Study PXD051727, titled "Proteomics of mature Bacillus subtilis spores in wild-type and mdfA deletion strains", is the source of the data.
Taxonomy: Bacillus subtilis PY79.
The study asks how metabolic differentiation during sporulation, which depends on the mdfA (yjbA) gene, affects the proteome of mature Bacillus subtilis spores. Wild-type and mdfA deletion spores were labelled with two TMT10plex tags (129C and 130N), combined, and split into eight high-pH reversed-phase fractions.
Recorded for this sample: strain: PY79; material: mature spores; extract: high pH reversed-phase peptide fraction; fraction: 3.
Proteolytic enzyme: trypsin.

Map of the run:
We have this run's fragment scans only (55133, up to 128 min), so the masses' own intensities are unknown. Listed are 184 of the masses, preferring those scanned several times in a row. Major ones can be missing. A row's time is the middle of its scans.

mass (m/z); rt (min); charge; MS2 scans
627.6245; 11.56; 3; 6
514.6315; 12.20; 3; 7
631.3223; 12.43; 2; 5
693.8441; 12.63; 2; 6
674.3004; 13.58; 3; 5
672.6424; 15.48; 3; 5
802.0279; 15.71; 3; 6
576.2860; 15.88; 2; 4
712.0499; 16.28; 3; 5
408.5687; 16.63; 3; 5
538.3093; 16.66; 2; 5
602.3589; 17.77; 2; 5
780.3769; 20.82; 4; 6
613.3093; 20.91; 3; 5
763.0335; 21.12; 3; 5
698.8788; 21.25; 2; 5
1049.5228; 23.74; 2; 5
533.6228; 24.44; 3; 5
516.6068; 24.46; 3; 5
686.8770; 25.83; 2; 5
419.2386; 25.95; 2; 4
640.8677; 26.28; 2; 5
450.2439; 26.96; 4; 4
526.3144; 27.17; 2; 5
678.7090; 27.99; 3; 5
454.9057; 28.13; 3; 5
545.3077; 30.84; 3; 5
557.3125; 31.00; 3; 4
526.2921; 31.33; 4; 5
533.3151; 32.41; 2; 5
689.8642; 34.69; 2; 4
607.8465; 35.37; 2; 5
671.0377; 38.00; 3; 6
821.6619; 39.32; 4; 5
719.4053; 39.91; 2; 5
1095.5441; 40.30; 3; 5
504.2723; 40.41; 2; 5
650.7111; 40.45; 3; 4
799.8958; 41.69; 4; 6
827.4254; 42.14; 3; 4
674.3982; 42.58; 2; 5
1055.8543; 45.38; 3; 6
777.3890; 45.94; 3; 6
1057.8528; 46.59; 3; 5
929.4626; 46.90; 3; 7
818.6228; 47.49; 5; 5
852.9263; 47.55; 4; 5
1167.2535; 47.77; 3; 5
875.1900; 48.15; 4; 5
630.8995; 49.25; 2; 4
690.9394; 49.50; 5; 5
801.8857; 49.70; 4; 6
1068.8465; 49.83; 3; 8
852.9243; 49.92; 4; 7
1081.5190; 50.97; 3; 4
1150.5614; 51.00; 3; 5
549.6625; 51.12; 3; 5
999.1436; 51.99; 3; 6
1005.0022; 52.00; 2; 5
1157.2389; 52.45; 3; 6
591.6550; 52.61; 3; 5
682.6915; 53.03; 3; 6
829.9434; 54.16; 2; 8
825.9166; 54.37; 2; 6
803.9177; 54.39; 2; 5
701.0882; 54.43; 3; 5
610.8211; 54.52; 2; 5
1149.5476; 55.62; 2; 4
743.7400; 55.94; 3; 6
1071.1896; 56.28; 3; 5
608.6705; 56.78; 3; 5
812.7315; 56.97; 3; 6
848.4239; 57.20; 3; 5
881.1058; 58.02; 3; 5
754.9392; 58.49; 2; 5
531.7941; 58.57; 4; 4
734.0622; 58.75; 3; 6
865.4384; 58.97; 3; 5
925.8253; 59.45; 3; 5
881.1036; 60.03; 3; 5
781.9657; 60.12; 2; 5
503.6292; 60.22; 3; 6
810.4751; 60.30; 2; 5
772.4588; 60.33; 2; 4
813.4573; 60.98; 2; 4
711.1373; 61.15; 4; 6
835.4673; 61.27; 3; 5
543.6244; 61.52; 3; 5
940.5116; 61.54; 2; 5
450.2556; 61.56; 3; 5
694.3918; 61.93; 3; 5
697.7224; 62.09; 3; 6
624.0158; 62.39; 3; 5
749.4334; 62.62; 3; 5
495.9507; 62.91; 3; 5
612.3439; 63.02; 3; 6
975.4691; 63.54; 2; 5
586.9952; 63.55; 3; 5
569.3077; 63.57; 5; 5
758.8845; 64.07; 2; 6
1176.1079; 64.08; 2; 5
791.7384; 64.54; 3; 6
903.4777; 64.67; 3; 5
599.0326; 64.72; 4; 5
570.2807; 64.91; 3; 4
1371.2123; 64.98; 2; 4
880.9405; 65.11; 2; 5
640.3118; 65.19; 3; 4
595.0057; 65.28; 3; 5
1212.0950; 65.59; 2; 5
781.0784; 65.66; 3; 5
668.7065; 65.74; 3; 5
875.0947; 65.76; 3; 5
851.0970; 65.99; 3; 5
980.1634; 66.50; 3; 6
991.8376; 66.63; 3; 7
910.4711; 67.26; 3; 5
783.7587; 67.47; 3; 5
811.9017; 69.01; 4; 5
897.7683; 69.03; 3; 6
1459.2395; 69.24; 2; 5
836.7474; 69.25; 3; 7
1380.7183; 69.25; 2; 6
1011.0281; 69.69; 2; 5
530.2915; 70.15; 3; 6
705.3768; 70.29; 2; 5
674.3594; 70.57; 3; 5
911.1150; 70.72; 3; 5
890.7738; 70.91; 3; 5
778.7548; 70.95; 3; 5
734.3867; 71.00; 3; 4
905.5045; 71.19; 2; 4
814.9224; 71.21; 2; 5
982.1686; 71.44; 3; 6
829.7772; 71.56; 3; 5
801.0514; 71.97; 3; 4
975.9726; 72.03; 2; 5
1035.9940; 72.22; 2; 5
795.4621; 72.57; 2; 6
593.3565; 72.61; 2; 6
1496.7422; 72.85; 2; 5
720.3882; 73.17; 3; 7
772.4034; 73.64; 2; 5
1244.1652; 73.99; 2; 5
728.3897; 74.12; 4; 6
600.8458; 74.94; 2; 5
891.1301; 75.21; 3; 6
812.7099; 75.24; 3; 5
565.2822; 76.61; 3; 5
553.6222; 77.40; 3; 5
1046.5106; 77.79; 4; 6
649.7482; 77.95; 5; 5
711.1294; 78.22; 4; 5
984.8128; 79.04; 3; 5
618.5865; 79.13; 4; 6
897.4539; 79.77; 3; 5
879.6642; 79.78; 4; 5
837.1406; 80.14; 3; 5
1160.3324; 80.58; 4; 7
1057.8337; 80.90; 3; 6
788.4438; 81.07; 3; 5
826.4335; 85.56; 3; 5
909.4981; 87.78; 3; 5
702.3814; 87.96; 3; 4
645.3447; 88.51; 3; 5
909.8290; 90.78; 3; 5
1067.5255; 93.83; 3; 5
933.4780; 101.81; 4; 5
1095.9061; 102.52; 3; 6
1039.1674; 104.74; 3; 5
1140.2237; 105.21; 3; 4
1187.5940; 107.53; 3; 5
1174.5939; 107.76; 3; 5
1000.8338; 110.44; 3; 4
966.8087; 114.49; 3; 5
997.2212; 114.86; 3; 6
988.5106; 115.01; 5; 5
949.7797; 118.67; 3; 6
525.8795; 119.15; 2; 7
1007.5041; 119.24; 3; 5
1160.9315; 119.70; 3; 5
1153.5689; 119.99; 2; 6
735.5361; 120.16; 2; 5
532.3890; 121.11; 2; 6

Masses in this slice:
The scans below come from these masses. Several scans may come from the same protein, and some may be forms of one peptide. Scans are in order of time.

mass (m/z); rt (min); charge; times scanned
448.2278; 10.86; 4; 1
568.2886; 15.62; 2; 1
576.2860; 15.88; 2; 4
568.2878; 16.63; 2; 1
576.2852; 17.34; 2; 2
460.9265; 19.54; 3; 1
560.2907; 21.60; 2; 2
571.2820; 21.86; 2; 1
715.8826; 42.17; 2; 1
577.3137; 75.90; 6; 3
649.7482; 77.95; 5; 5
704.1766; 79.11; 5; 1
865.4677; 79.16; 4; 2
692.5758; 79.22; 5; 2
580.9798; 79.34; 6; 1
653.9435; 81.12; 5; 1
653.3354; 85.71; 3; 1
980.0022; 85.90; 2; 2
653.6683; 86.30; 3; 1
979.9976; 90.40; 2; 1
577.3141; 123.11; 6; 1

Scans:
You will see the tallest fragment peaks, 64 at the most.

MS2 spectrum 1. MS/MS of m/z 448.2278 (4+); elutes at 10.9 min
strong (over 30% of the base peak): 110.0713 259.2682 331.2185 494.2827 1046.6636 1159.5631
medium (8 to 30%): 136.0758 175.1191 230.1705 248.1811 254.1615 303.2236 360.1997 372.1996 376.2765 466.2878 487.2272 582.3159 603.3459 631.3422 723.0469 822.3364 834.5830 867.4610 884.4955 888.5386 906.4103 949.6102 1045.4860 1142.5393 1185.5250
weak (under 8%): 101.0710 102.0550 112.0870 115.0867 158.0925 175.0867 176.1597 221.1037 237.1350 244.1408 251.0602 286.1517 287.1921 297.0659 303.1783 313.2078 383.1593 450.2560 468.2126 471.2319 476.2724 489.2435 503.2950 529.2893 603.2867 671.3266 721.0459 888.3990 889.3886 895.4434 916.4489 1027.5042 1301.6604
Labelled peaks:
* 110.0713 = Imm-H
* 494.2827 = b2
* 331.2185 = b1
* 1159.5631 = y9
* 230.1705 = cleaved tag
* 175.1191 = y1
* 466.2878 = a2
* 360.1997 = y3
* 603.3459 = a3
* 1142.5393 = y9-17
* 631.3422 = b3
* 254.1615 = internal-PR
* 136.0758 = Imm-Y
* 303.2236 = a1
* 1045.4860 = y8-17
* 884.4955 = b5
* 906.4103 = y7
* 1301.6604 = b8
* 489.2435 = y4
* 476.2724 = b2-18
* 603.2867 = y5
* 286.1517 = y2-17
* 158.0925 = y1-17
* 471.2319 = y4-18
* 112.0870 = Imm-R-17
* 888.3990 = y7-18
* 101.0710 = Imm-Q
* 671.3266 = internal-PRW(+15.99)TN
* 889.3886 = y7-17
* 102.0550 = Imm-E
* 303.1783 = y2
Peptide: (+229.16)-TYHPRW(+15.99)TNEGQR - 75%
Protein: Spore coat protein SA (cotSA, P46915), if the peptide is right

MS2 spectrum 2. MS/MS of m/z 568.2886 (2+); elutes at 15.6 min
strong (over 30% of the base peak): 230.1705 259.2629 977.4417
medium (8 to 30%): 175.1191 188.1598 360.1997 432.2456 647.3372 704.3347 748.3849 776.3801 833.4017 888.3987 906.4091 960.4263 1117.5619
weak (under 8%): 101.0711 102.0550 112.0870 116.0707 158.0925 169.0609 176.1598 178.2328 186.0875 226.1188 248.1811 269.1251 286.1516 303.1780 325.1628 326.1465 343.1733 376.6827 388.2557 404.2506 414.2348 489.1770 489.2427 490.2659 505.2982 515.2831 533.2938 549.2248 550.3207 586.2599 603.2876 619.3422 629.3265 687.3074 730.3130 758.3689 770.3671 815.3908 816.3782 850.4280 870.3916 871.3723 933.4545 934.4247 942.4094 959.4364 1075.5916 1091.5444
Labelled peaks:
* 230.1705 = cleaved tag
* 704.3347 = y6
* 175.1191 = y1
* 360.1997 = y3
* 776.3801 = b4
* 647.3372 = b3
* 833.4017 = b5
* 432.2456 = b1
* 748.3849 = a4
* 533.2938 = b2
* 603.2876 = y5
* 158.0925 = y1-17
* 815.3908 = b5-18
* 586.2599 = y5-17
* 629.3265 = b3-18
* 758.3689 = b4-18
* 489.2427 = y4
* 404.2506 = a1
* 343.1733 = y3-17
* 619.3422 = a3
* 286.1516 = y2-17
* 112.0870 = Imm-R-17
* 515.2831 = b2-18
* 687.3074 = y6-17
* 505.2982 = a2
* 303.1780 = y2
* 102.0550 = Imm-E
* 816.3782 = b5-17
* 101.0711 = Imm-Q
Peptide: (+229.16)-W(+15.99)TNEGQR - 90%
Protein: Spore coat protein SA (cotSA, P46915)

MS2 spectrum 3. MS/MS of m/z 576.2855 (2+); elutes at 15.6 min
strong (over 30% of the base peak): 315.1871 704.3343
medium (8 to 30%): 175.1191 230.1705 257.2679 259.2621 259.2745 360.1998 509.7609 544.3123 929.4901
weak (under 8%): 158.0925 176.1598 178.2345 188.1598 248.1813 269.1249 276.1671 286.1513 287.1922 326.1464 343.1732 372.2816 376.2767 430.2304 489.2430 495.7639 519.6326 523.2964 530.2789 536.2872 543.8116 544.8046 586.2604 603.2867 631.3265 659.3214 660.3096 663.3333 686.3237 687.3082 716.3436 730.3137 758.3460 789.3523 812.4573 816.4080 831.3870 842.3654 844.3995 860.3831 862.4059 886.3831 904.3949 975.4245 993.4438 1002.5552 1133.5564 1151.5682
Compared with scan 2, the neutral mass is about 15.99 Da heavier. The peaks in common include scan 2's y1, y3, y4, y5 and y6. Shifted by that mass: that scan's b3 to 663.3333.
Labelled peaks:
* 704.3343 = y6
* 230.1705 = cleaved tag
* 360.1998 = y3
* 175.1191 = y1
* 1151.5682 = prec
* 603.2867 = y5
* 687.3082 = y6-17
* 158.0925 = y1-17
* 343.1732 = y3-17
* 686.3237 = y6-18
* 586.2604 = y5-17
* 831.3870 = b5-18
* 663.3333 = b3
* 489.2430 = y4
* 286.1513 = y2-17
Peptide: (+229.16)-W(+31.99)TNEGQR - 90%
Protein: Spore coat protein SA (cotSA, P46915)

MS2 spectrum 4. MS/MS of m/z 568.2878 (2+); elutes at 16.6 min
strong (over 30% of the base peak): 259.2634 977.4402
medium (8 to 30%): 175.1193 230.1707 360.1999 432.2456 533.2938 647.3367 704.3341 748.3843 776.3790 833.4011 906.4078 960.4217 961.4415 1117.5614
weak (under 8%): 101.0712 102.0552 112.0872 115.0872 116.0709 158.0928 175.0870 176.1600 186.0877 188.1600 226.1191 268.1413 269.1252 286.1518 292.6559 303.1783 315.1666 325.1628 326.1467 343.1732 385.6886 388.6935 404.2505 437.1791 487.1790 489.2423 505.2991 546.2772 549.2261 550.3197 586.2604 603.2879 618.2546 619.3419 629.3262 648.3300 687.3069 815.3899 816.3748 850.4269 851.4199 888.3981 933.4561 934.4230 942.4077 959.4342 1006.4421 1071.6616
The same precursor as scan 2. Shared peaks include scan 2's b4, b5, y1, y2, y3, y4, y5 and y6.
Labelled peaks:
* 230.1707 = cleaved tag
* 776.3790 = b4
* 360.1999 = y3
* 175.1193 = y1
* 647.3367 = b3
* 833.4011 = b5
* 704.3341 = y6
* 432.2456 = b1
* 748.3843 = a4
* 533.2938 = b2
* 603.2879 = y5
* 404.2505 = a1
* 158.0928 = y1-17
* 586.2604 = y5-17
* 815.3899 = b5-18
* 343.1732 = y3-17
* 286.1518 = y2-17
* 619.3419 = a3
* 489.2423 = y4
* 112.0872 = Imm-R-17
* 629.3262 = b3-18
* 687.3069 = y6-17
* 816.3748 = b5-17
* 505.2991 = a2
* 102.0552 = Imm-E
* 101.0712 = Imm-Q
* 303.1783 = y2
Peptide: (+229.16)-W(+15.99)TNEGQR - 90%
Protein: Spore coat protein SA (cotSA, P46915)

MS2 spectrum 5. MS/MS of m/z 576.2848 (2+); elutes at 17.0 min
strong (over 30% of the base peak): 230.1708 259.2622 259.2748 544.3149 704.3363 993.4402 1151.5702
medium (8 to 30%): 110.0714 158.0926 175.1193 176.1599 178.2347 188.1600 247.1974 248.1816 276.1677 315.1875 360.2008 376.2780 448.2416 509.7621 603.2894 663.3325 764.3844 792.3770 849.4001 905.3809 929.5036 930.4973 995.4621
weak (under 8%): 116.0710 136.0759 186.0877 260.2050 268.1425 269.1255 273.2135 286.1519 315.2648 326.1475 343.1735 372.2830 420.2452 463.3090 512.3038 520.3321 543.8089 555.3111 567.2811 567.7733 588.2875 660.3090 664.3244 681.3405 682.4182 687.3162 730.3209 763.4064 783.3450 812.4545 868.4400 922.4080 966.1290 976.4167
The same precursor as scan 3. Shared peaks include that scan's b3, y1, y3, y5 and y6.
Labelled peaks:
* 1151.5702 = prec
* 230.1708 = cleaved tag
* 704.3363 = y6
* 175.1193 = y1
* 360.2008 = y3
* 663.3325 = b3
* 792.3770 = b4
* 603.2894 = y5
* 849.4001 = b5
* 448.2416 = b1
* 764.3844 = a4
* 158.0926 = y1-17
* 567.2811 = prec-18(2+)
* 286.1519 = y2-17
* 420.2452 = a1
* 343.1735 = y3-17
* 567.7733 = prec-17(2+)
* 687.3162 = y6-17
Peptide: (+229.16)-W(+31.99)TNEGQR - 90%
Protein: Spore coat protein SA (cotSA, P46915)

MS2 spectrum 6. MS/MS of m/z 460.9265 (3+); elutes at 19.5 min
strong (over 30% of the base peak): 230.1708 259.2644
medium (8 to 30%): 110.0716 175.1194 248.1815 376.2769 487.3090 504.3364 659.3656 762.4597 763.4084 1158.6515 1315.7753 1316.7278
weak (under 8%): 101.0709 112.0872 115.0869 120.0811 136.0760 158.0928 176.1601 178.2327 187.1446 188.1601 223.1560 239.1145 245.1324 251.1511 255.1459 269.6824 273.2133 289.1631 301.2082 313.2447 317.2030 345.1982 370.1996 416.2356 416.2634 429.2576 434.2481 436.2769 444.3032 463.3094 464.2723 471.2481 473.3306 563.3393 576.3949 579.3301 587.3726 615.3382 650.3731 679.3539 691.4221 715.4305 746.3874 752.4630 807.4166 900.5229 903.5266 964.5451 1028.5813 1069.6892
Labelled peaks:
* 230.1708 = cleaved tag
* 376.2769 = y1
* 110.0716 = Imm-H
* 659.3656 = b6
* 487.3090 = y2-17
* 504.3364 = y2
* 370.1996 = b3-18
* 251.1511 = b2
* 715.4305 = y5-64
* 223.1560 = a2
* 587.3726 = y3-64
* 101.0709 = Imm-Q
* 245.1324 = b4(2+)
* 471.2481 = b4-18
Peptide: HLHTLGAM(+15.99)QK(+229.16) - 99%
Protein: Spore coat protein SA (cotSA, P46915)

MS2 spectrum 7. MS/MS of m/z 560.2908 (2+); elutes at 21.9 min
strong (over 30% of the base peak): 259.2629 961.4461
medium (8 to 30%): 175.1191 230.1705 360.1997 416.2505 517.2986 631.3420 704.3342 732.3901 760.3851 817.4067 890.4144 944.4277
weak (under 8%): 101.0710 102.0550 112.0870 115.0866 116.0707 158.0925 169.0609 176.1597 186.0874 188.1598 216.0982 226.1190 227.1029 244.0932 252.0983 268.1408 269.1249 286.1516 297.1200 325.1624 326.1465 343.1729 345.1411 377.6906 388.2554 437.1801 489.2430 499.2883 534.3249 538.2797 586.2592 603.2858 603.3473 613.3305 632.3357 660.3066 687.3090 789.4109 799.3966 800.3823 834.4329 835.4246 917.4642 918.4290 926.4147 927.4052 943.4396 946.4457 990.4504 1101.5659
Against scan 4, the neutral mass is about 15.99 Da lighter. Recurring here: scan 4's y1, y3, y4, y5 and y6. Shifted by that mass: scan 4's b1 to 416.2505, b2 to 517.2986, b3 to 631.3420, b4 to 760.3851, b5 to 817.4067.
Labelled peaks:
* 230.1705 = cleaved tag
* 360.1997 = y3
* 175.1191 = y1
* 760.3851 = b4
* 631.3420 = b3
* 704.3342 = y6
* 817.4067 = b5
* 732.3901 = a4
* 416.2505 = b1
* 517.2986 = b2
* 388.2554 = a1
* 158.0925 = y1-17
* 586.2592 = y5-17
* 603.2858 = y5
* 603.3473 = a3
* 286.1516 = y2-17
* 343.1729 = y3-17
* 489.2430 = y4
* 687.3090 = y6-17
* 112.0870 = Imm-R-17
* 613.3305 = b3-18
* 102.0550 = Imm-E
* 800.3823 = b5-17
* 101.0710 = Imm-Q
* 499.2883 = b2-18
* 789.4109 = a5
* 345.1411 = internal-TNE
* 799.3966 = b5-18
Peptide: (+229.16)-WTNEGQR - 99%
Protein: Spore coat protein SA (cotSA, P46915)

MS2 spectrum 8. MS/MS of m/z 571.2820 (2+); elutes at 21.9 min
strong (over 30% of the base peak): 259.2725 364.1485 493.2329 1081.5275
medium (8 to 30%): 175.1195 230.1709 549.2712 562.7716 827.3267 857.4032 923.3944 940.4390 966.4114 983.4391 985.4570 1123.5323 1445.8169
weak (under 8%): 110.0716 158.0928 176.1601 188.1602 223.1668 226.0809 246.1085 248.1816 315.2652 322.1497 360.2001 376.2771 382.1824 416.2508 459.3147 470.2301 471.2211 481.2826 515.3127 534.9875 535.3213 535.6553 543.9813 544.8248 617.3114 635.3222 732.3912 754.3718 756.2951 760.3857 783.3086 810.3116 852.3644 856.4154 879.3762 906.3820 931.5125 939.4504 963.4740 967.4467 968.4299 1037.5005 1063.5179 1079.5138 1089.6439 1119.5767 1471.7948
Labelled peaks: no assignments
Peptide: unassigned

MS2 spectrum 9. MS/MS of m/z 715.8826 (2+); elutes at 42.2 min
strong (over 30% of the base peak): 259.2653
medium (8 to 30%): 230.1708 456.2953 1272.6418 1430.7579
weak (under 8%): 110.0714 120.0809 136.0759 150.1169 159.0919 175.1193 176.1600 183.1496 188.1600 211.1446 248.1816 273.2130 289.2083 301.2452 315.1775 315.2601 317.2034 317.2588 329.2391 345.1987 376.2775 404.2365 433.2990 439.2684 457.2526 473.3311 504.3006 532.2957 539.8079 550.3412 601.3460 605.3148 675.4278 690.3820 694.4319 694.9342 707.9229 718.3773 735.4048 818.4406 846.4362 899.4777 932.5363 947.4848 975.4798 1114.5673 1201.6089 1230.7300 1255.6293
Labelled peaks:
* 230.1708 = cleaved tag
* 1430.7579 = prec
* 456.2953 = y4
* 532.2957 = b3
* 975.4798 = b6
* 175.1193 = y1
* 846.4362 = b5
* 718.3773 = b4
* 1114.5673 = y9
* 317.2034 = b1
* 439.2684 = y4-17
* 504.3006 = a3
* 947.4848 = a6
* 289.2083 = a1
* 690.3820 = a4
* 899.4777 = y7
* 159.0919 = Imm-W
* 818.4406 = a5
* 404.2365 = b2
Peptide: (+229.16)-SSQWQEPLAR - 99%
Protein: Spore coat protein SA (cotSA, P46915)

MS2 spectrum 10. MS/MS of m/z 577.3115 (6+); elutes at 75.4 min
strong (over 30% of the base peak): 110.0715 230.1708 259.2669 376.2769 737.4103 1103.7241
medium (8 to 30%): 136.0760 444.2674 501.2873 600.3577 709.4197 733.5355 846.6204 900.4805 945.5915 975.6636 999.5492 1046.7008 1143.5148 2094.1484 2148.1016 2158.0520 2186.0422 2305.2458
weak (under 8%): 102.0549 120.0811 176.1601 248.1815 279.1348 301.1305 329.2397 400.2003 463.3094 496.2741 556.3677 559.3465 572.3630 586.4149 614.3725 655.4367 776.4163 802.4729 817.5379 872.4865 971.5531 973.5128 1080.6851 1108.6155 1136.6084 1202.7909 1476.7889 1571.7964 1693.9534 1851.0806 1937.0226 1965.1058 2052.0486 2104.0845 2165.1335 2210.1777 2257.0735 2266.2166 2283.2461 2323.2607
Labelled peaks:
* 737.4103 = b5
* 1103.7241 = y6
* 230.1708 = cleaved tag
* 376.2769 = y1
* 110.0715 = Imm-H
* 900.4805 = b6
* 2305.2458 = y16-18
* 600.3577 = b4
* 999.5492 = b7
* 501.2873 = b3
* 444.2674 = b2
* 2186.0422 = b16
* 846.6204 = y3
* 975.6636 = y4
* 136.0760 = Imm-Y
* 733.5355 = y2
* 1046.7008 = y5
* 2158.0520 = a16
* 709.4197 = a5
* 1136.6084 = b8
* 572.3630 = a4
* 2210.1777 = y15
* 2257.0735 = b17
* 2323.2607 = y16
* 1851.0806 = y12
* 1202.7909 = y7
* 1108.6155 = a8
* 872.4865 = a6
* 329.2397 = b1
* 971.5531 = a7
* 102.0549 = Imm-E
* 400.2003 = internal-VHY
* 301.1305 = internal-HY
Peptide: (+229.16)-VDGVHYVHLDEDRYEEAVGAELK(+229.16)K(+229.16) - 90%
Protein: Spore coat protein SA (cotSA, P46915)

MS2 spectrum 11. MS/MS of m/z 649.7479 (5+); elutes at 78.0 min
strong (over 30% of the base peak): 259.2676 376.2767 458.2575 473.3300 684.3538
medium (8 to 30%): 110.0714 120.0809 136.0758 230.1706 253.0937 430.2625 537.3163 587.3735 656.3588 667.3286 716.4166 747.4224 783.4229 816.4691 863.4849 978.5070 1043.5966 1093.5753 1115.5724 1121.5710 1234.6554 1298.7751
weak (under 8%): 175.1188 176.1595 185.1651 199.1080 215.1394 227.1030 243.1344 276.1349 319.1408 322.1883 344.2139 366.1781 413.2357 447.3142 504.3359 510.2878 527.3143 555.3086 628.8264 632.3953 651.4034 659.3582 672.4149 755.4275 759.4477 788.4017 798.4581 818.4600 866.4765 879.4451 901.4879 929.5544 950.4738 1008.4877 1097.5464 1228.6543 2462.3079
Labelled peaks:
* 458.2575 = b3
* 684.3538 = b5
* 473.3300 = y2
* 376.2767 = y1
* 230.1706 = cleaved tag
* 1115.5724 = y7
* 783.4229 = b6
* 863.4849 = y5
* 978.5070 = y6
* 110.0714 = Imm-H
* 656.3588 = a5
* 667.3286 = b5-17
* 253.0937 = internal-HD
* 587.3735 = y3
* 430.2625 = a3
* 716.4166 = y4
* 136.0758 = Imm-Y
* 120.0809 = Imm-F
* 1228.6543 = y8
* 227.1030 = internal-PE
* 755.4275 = a6
* 344.2139 = b2
* 555.3086 = b4
* 199.1080 = internal-PE-28
* 2462.3079 = y17
* 366.1781 = internal-IHD
* 215.1394 = internal-IE-28
* 527.3143 = a4
* 243.1344 = internal-IE
* 659.3582 = internal-EGK(+229.16)N(+0.98)
Peptide: (+229.16)-GGNPEVIEEGK(+229.16)N(+0.98)GYIIHDFENPK(+229.16) - 85%
Protein: Spore coat protein SA (cotSA, P46915)

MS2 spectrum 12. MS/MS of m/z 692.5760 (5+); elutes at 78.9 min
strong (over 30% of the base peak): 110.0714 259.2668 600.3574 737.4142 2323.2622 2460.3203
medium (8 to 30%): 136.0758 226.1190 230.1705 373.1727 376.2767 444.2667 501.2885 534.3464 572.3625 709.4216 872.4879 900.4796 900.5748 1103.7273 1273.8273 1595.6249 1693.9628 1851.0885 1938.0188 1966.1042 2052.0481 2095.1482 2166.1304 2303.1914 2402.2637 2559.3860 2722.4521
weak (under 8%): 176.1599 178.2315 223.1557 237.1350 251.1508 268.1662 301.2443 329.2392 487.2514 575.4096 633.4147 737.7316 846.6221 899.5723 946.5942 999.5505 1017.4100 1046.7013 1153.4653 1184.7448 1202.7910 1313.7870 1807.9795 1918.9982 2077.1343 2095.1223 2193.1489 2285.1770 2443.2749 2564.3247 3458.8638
Same neutral mass as scan 10, at another charge, but 4 min later. The peaks in common include that scan's b7, y1, y3, y5, y6, y7, y12 and y16.
Labelled peaks:
* 737.4142 = b5
* 600.3574 = b4
* 110.0714 = Imm-H
* 2460.3203 = y17
* 2323.2622 = y16
* 230.1705 = cleaved tag
* 444.2667 = b2
* 572.3625 = a4
* 709.4216 = a5
* 900.4796 = b6
* 376.2767 = y1
* 2095.1482 = y14
* 136.0758 = Imm-Y
* 2559.3860 = y18
* 501.2885 = b3
* 1851.0885 = y12
* 2722.4521 = y19
* 1103.7273 = y6
* 1966.1042 = y13
* 1273.8273 = y8
* 872.4879 = a6
* 3458.8638 = prec
* 846.6221 = y3
* 999.5505 = b7
* 329.2392 = b1
* 2193.1489 = y15-17
* 2077.1343 = y14-18
* 223.1557 = internal-HL-28
* 1202.7910 = y7
* 251.1508 = internal-HL
* 237.1350 = internal-VH
* 2443.2749 = y17-17
* 301.2443 = a1
* 1046.7013 = y5
Peptide: (+229.16)-VDGVHYVHLDEDRYEEAVGAELK(+229.16)K(+229.16) - 99%
Protein: Spore coat protein SA (cotSA, P46915)

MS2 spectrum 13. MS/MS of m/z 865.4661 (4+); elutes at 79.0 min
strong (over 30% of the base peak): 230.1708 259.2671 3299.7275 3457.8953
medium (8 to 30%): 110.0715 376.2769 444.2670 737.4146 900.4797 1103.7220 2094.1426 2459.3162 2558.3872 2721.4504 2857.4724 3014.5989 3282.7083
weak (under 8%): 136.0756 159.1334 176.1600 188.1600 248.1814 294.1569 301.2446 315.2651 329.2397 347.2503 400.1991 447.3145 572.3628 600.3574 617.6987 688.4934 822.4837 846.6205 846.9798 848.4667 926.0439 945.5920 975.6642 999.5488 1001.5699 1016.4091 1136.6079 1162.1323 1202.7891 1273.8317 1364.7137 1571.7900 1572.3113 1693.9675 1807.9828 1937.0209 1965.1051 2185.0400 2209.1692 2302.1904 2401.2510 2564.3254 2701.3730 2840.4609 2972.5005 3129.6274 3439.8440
Same neutral mass as scan 12, in a different charge state and at about the same time. Shared peaks include that scan's b5, b6, b7, y1, y3, y6, y7 and y8.
Labelled peaks:
* 230.1708 = cleaved tag
* 444.2670 = b2
* 376.2769 = y1
* 737.4146 = b5
* 900.4797 = b6
* 110.0715 = Imm-H
* 1103.7220 = y6
* 600.3574 = b4
* 329.2397 = b1
* 846.6205 = y3
* 301.2446 = a1
* 999.5488 = b7
* 136.0756 = Imm-Y
* 1273.8317 = y8
* 572.3628 = a4
* 1364.7137 = b10
* 617.6987 = y12(3+)
* 294.1569 = internal-GVH
* 1202.7891 = y7
* 975.6642 = y4
* 1162.1323 = y16(2+)
* 926.0439 = y12(2+)
* 1136.6079 = b8
* 400.1991 = internal-VHY
Peptide: (+229.16)-VDGVHYVHLDEDRYEEAVGAELK(+229.16)K(+229.16) - 99%
Protein: Spore coat protein SA (cotSA, P46915)

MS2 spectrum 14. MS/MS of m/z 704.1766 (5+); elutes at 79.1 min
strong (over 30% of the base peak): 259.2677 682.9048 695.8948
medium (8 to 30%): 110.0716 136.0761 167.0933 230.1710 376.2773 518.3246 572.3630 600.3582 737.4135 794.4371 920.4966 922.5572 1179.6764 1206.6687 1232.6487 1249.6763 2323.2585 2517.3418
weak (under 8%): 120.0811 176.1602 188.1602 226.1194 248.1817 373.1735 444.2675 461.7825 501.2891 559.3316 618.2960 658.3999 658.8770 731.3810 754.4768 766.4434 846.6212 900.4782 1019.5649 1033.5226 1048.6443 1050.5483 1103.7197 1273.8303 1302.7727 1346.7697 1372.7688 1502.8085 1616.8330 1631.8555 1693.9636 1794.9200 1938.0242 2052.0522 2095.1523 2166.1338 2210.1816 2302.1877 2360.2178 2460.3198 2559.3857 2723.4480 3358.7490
Labelled peaks:
* 230.1710 = cleaved tag
* 600.3582 = b4
* 376.2773 = y1
* 110.0716 = Imm-H
* 737.4135 = b5
* 136.0761 = Imm-Y
* 572.3630 = y6-18(2+)
* 501.2891 = b3
* 444.2675 = b2
* 900.4782 = b6
* 846.6212 = y3
Peptide: (+229.16)-VDGVHYVHLDEDRYEEAVGEELK(+229.16)K(+229.16) - 90%
Protein: a variant or close relative of Spore coat protein SA (cotSA, P46915)
Probable second peptide in the scan: (+229.16)-EVTVFDVYEGEHMEEGK(+229.16)K(+229.16), 4+, precursor 704.12. Ions: b3 559.3316, b4 658.3999, b6 920.4966, b7 1019.5649, y5 1048.6443, y9 1502.8085, y10 1631.8555, y11 1794.9200

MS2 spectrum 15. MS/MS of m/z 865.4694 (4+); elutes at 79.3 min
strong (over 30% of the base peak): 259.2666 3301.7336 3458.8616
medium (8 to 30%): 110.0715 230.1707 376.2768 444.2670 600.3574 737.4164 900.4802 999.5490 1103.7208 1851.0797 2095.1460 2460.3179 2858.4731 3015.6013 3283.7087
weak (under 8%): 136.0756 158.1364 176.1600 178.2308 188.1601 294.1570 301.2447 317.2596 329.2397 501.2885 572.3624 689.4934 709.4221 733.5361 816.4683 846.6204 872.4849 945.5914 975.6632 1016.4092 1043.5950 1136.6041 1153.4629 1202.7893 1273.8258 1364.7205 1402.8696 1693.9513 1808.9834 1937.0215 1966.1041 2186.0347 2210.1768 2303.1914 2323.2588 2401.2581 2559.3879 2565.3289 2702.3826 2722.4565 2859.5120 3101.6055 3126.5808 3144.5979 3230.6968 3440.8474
The same neutral mass as scan 12, at another charge and at about the same time. Recurring here: that scan's y8, y12, y13, y14, y16, y17, y18 and y19.
Labelled peaks:
* 3458.8616 = prec
* 230.1707 = cleaved tag
* 737.4164 = b5
* 444.2670 = b2
* 2460.3179 = y17
* 1851.0797 = y12
* 2095.1460 = y14
* 600.3574 = b4
* 110.0715 = Imm-H
* 900.4802 = b6
* 376.2768 = y1
* 3015.6013 = y22
* 1103.7208 = y6
* 999.5490 = b7
* 2859.5120 = y20
* 2559.3879 = y18
* 846.6204 = y3
* 572.3624 = a4
* 1966.1041 = y13
* 501.2885 = b3
* 709.4221 = a5
* 329.2397 = b1
* 2323.2588 = y16
* 301.2447 = a1
* 1273.8258 = y8
* 2722.4565 = y19
* 1364.7205 = b10
* 2210.1768 = y15
* 1136.6041 = b8
* 1202.7893 = y7
* 872.4849 = a6
* 294.1570 = internal-GVH
* 733.5361 = y2
* 136.0756 = Imm-Y
* 2186.0347 = b16
* 1402.8696 = y9
* 975.6632 = y4
Peptide: (+229.16)-VDGVHYVHLDEDRYEEAVGAELK(+229.16)K(+229.16) - 99%
Protein: Spore coat protein SA (cotSA, P46915)

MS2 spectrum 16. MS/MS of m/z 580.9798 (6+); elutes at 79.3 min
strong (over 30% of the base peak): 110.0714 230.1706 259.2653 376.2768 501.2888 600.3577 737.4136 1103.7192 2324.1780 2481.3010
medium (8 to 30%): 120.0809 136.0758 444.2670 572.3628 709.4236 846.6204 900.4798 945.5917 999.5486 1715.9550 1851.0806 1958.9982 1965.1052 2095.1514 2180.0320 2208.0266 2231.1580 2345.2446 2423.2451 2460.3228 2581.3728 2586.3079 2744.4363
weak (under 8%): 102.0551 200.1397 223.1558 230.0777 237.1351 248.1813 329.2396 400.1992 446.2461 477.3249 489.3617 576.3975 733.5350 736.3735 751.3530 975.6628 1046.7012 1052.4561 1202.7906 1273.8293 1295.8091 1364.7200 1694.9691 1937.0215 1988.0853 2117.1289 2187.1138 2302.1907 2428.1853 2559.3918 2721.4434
Against scan 15, the neutral mass is about 21.99 Da heavier. The peaks in common include that scan's y1, y2, y3, y4, y6, y7, y8 and y12. Shifted by that mass: that scan's b16 to 2208.0266, y13 to 1988.0853, y14 to 2117.1289, y16 to 2345.2446, y18 to 2581.3728.
Labelled peaks:
* 110.0714 = Imm-H
* 600.3577 = b4
* 737.4136 = b5
* 230.1706 = cleaved tag
* 376.2768 = y1
* 1103.7192 = y6
* 501.2888 = b3
* 2744.4363 = y19
* 572.3628 = a4
* 2345.2446 = y16
* 2581.3728 = y18
* 136.0758 = Imm-Y
* 444.2670 = b2
* 900.4798 = b6
* 846.6204 = y3
* 709.4236 = a5
* 2180.0320 = a16
* 1851.0806 = y12
* 2208.0266 = b16
* 999.5486 = b7
* 975.6628 = y4
* 1046.7012 = y5
* 733.5350 = y2
* 1273.8293 = y8
* 2117.1289 = y14
* 1202.7906 = y7
* 1988.0853 = y13
* 329.2396 = b1
* 1694.9691 = y11
* 1364.7200 = b10
* 102.0551 = Imm-E
* 237.1351 = internal-VH
* 400.1992 = internal-VHY
Peptide: (+229.16)-VDGVHYVHLDEDRYEEAVGAELK(+229.16)K(+229.16) and a sodium ion in place of a proton (+21.982 Da), position not fixed by the fragments - 90%
Protein: Spore coat protein SA (cotSA, P46915)

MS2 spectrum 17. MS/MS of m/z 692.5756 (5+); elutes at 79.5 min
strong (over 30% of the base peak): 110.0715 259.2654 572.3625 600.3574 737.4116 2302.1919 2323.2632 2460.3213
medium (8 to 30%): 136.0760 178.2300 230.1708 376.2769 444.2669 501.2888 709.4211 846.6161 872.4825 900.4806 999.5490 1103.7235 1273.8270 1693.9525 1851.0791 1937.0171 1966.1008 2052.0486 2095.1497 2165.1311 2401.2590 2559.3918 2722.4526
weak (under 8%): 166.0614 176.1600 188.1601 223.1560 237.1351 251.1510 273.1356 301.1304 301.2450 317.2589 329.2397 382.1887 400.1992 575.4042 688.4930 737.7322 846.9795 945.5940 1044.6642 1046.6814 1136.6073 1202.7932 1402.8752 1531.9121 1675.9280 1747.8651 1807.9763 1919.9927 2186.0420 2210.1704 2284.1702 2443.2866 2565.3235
Same precursor as scan 12. Recurring here: that scan's y8, y12, y13, y14, y16, y17, y18 and y19.
Labelled peaks:
* 737.4116 = b5
* 600.3574 = b4
* 110.0715 = Imm-H
* 2460.3213 = y17
* 2323.2632 = y16
* 572.3625 = a4
* 501.2888 = b3
* 900.4806 = b6
* 1103.7235 = y6
* 230.1708 = cleaved tag
* 2559.3918 = y18
* 2095.1497 = y14
* 709.4211 = a5
* 1851.0791 = y12
* 444.2669 = b2
* 136.0760 = Imm-Y
* 999.5490 = b7
* 2722.4526 = y19
* 376.2769 = y1
* 1966.1008 = y13
* 846.6161 = y3
* 1273.8270 = y8
* 872.4825 = a6
* 1202.7932 = y7
* 223.1560 = internal-HL-28
* 237.1351 = internal-VH
* 2443.2866 = y17-17
* 400.1992 = internal-VHY
* 1402.8752 = y9
* 251.1510 = internal-HL
* 329.2397 = b1
* 1747.8651 = b13-17
* 2210.1704 = y15
* 2186.0420 = b16
* 1136.6073 = b8
* 301.1304 = internal-HY
* 1531.9121 = y10
* 301.2450 = a1
* 273.1356 = internal-HY-28
Peptide: (+229.16)-VDGVHYVHLDEDRYEEAVGAELK(+229.16)K(+229.16) - 99%
Protein: Spore coat protein SA (cotSA, P46915)

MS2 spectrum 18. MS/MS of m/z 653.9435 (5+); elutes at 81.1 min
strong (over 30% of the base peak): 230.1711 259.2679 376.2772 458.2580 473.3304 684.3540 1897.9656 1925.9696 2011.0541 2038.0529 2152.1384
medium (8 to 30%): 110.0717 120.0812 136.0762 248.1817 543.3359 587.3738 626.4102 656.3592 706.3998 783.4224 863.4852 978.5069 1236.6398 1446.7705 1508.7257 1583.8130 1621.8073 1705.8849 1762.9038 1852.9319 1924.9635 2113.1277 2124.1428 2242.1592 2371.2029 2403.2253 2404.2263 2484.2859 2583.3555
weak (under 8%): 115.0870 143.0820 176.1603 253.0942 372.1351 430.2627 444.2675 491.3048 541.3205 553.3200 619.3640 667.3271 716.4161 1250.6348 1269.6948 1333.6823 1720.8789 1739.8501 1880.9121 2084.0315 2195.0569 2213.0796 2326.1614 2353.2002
Labelled peaks: no assignments
Peptide: no peptide assigned

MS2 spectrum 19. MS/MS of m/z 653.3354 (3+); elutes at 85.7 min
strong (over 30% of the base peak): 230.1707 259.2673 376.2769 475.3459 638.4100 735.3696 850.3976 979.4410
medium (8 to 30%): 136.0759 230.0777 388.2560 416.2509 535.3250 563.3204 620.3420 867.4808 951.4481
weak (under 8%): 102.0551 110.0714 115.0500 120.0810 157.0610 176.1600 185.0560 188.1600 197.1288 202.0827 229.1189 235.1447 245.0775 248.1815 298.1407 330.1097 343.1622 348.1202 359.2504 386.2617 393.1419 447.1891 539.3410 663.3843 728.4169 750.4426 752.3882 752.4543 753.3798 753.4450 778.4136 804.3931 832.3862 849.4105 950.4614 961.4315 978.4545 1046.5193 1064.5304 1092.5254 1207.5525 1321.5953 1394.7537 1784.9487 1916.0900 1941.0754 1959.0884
Labelled peaks:
* 376.2769 = y1
* 475.3459 = y2
* 735.3696 = b4
* 230.1707 = cleaved tag
* 638.4100 = y3
* 416.2509 = b1
* 136.0759 = Imm-Y
* 563.3204 = b2
* 230.0777 = internal-DN
* 867.4808 = y5
* 620.3420 = b3
* 388.2560 = a1
* 535.3250 = a2
* 102.0551 = Imm-E
* 120.0810 = Imm-F
* 978.4545 = b6
* 849.4105 = b5
* 343.1622 = internal-LNN(+0.98)
* 393.1419 = internal-NN(+0.98)Y
* 961.4315 = b6-17
* 832.3862 = b5-17
* 950.4614 = a6
* 202.0827 = internal-DN-28
* 359.2504 = y1-17
Peptide: (+229.16)-WFGDNELNN(+0.98)YVK(+229.16) - 30%; else (+229.16)-WFGDN(+0.98)ELNNYVK(+229.16) - 30%; else (+229.16)-WFGDNELN(+0.98)NYVK(+229.16) - 25%
The peaks do not settle the modification site.
Protein: Spore coat protein SA (cotSA, P46915)

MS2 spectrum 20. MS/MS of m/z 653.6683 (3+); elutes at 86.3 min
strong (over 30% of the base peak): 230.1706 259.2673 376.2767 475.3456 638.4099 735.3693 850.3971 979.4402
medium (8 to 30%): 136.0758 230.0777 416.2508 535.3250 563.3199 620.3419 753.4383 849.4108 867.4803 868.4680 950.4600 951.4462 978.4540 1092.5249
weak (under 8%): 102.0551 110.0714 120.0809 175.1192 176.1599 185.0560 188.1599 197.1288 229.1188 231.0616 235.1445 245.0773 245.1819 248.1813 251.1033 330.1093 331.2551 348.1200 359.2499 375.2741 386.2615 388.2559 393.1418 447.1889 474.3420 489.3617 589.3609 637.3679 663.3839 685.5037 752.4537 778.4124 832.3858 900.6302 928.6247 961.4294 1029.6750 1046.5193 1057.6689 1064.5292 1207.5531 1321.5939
Labelled peaks:
* 376.2767 = y1
* 850.3971 = b5
* 979.4402 = b6
* 475.3456 = y2
* 735.3693 = b4
* 230.1706 = cleaved tag
* 638.4099 = y3
* 416.2508 = b1
* 951.4462 = a6
* 136.0758 = Imm-Y
* 563.3199 = b2
* 620.3419 = b3
* 867.4803 = y5
* 753.4383 = y4
* 230.0777 = internal-NN(+0.98)
* 1092.5249 = b7
* 535.3250 = a2
* 1064.5292 = a7
* 102.0551 = Imm-E
* 388.2559 = a1
* 120.0809 = Imm-F
* 1321.5939 = b9
* 961.4294 = b6-18
* 245.0773 = internal-N(+0.98)E
* 231.0616 = internal-DN(+0.98)
* 832.3858 = b5-18
* 359.2499 = y1-17
* 393.1418 = internal-NN(+0.98)Y
Peptide: (+229.16)-WFGDN(+0.98)ELNN(+0.98)YVK(+229.16) - 45%; else (+229.16)-WFGDN(+0.98)ELN(+0.98)NYVK(+229.16) - 45%
The peaks do not settle the modification site.
Protein: Spore coat protein SA (cotSA, P46915)

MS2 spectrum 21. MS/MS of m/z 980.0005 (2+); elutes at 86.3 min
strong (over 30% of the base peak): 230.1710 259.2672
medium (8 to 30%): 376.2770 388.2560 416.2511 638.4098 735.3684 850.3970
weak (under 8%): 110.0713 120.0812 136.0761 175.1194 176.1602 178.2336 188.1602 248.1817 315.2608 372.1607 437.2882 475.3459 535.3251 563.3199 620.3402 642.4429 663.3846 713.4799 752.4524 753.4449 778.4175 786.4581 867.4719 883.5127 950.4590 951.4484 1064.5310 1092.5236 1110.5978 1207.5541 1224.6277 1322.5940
Labelled peaks:
* 230.1710 = cleaved tag
* 376.2770 = y1
* 638.4098 = y3
* 416.2511 = b1
* 850.3970 = b5
* 735.3684 = b4
* 388.2560 = a1
* 475.3459 = y2
* 752.4524 = y4
* 563.3199 = b2
* 1207.5541 = b8
* 136.0761 = Imm-Y
* 867.4719 = y5
* 535.3251 = a2
* 620.3402 = b3
* 1092.5236 = b7
* 1224.6277 = y8
* 1064.5310 = a7
* 120.0812 = Imm-F
Peptide: (+229.16)-WFGDN(+0.98)ELN(+0.98)NYVK(+229.16) - 95%
Protein: Spore coat protein SA (cotSA, P46915)

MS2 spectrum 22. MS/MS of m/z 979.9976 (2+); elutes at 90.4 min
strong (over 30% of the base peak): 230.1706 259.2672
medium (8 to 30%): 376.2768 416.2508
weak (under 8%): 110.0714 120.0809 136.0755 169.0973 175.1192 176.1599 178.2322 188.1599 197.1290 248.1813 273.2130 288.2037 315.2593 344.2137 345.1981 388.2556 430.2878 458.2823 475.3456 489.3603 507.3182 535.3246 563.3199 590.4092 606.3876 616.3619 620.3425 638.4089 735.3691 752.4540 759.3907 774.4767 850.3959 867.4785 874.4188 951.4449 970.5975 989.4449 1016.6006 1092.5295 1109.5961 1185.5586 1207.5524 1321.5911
The same precursor as scan 21, but 4 min later. Shared peaks include scan 21's b5, b7, b8, y1, y2, y3, y4 and y5.
Labelled peaks:
* 230.1706 = cleaved tag
* 376.2768 = y1
* 416.2508 = b1
* 850.3959 = b5
* 1207.5524 = b8
* 475.3456 = y2
* 388.2556 = a1
* 752.4540 = y4
* 735.3691 = b4
* 136.0755 = Imm-Y
* 120.0809 = Imm-F
* 563.3199 = b2
* 638.4089 = y3
* 1321.5911 = b9
* 867.4785 = y5
* 535.3246 = a2
* 1092.5295 = b7
* 620.3425 = b3
Peptide: (+229.16)-WFGDN(+0.98)ELN(+0.98)NYVK(+229.16) - 99%
Protein: Spore coat protein SA (cotSA, P46915)

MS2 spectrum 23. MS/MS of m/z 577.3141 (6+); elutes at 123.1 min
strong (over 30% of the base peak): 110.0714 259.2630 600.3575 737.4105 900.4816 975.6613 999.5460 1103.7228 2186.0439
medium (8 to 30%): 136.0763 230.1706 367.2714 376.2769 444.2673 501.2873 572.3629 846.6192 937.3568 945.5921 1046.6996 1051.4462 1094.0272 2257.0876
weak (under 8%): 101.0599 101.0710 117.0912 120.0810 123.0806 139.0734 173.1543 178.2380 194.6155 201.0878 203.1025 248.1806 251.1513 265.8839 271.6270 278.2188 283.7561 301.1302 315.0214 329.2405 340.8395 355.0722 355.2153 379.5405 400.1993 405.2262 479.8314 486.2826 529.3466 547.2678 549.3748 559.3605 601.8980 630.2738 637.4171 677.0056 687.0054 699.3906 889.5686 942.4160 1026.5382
Same neutral mass as scan 17, at another charge, but 44 min later. Recurring here: that scan's b4, b5, b6, b7, b16, y1, y3 and y6.
Labelled peaks:
* 1103.7228 = y6
* 737.4105 = b5
* 110.0714 = Imm-H
* 900.4816 = b6
* 2186.0439 = b16
* 600.3575 = b4
* 975.6613 = y4
* 999.5460 = b7
* 846.6192 = y3
* 444.2673 = b2
* 501.2873 = b3
* 230.1706 = cleaved tag
* 1046.6996 = y5
* 376.2769 = y1
* 136.0763 = Imm-Y
* 2257.0876 = b17
* 572.3629 = a4
* 367.2714 = y2(2+)
* 601.8980 = y7(2+)
* 301.1302 = internal-HY
* 637.4171 = y8(2+)
* 329.2405 = b1
* 251.1513 = internal-HL
* 379.5405 = b8(3+)
* 201.0878 = internal-EA
* 400.1993 = internal-VHY
Peptide: (+229.16)-VDGVHYVHLDEDRYEEAVGAELK(+229.16)K(+229.16) - 99%
Protein: Spore coat protein SA (cotSA, P46915)

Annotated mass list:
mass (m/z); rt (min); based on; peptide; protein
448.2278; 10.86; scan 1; (+229.16)-TYHPRW(+15.99)TNEGQR (uncertain); cotSA, if the peptide is right
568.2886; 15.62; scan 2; (+229.16)-W(+15.99)TNEGQR; cotSA
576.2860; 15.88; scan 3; (+229.16)-W(+31.99)TNEGQR; cotSA
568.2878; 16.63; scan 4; (+229.16)-W(+15.99)TNEGQR; cotSA
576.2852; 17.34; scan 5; (+229.16)-W(+31.99)TNEGQR; cotSA
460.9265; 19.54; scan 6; HLHTLGAM(+15.99)QK(+229.16); cotSA
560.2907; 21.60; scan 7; (+229.16)-WTNEGQR; cotSA
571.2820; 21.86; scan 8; unlabelled; -
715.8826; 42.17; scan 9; (+229.16)-SSQWQEPLAR; cotSA
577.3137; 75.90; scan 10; (+229.16)-VDGVHYVHLDEDRYEEAVGAELK(+229.16)K(+229.16); cotSA
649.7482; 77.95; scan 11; (+229.16)-GGNPEVIEEGK(+229.16)N(+0.98)GYIIHDFENPK(+229.16); cotSA
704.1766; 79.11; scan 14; (+229.16)-VDGVHYVHLDEDRYEEAVGEELK(+229.16)K(+229.16); a variant or close relative of cotSA
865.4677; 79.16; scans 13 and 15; (+229.16)-VDGVHYVHLDEDRYEEAVGAELK(+229.16)K(+229.16); cotSA
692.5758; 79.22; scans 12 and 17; (+229.16)-VDGVHYVHLDEDRYEEAVGAELK(+229.16)K(+229.16); cotSA
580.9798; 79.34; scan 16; (+229.16)-VDGVHYVHLDEDRYEEAVGAELK(+229.16)K(+229.16) with a sodium ion in place of a proton (+21.982 Da); the site is not settled; cotSA
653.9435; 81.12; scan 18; unlabelled; -
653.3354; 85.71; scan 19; (+229.16)-WFGDNELNN(+0.98)YVK(+229.16) (site uncertain); cotSA
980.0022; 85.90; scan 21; (+229.16)-WFGDN(+0.98)ELN(+0.98)NYVK(+229.16); cotSA
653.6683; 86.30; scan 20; (+229.16)-WFGDN(+0.98)ELNN(+0.98)YVK(+229.16) (site uncertain); cotSA
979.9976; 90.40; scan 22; (+229.16)-WFGDN(+0.98)ELN(+0.98)NYVK(+229.16); cotSA
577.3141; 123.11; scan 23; (+229.16)-VDGVHYVHLDEDRYEEAVGAELK(+229.16)K(+229.16); cotSA

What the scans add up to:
- Scans 2, 3, 4, 5, 6, 7, 9, 10, 11, 12, 13, 14, 15, 16, 17, 19, 20, 21, 22 and 23: 7 peptides of Spore coat protein SA (cotSA, P46915) or of its close relatives. Scan 1 may belong here too.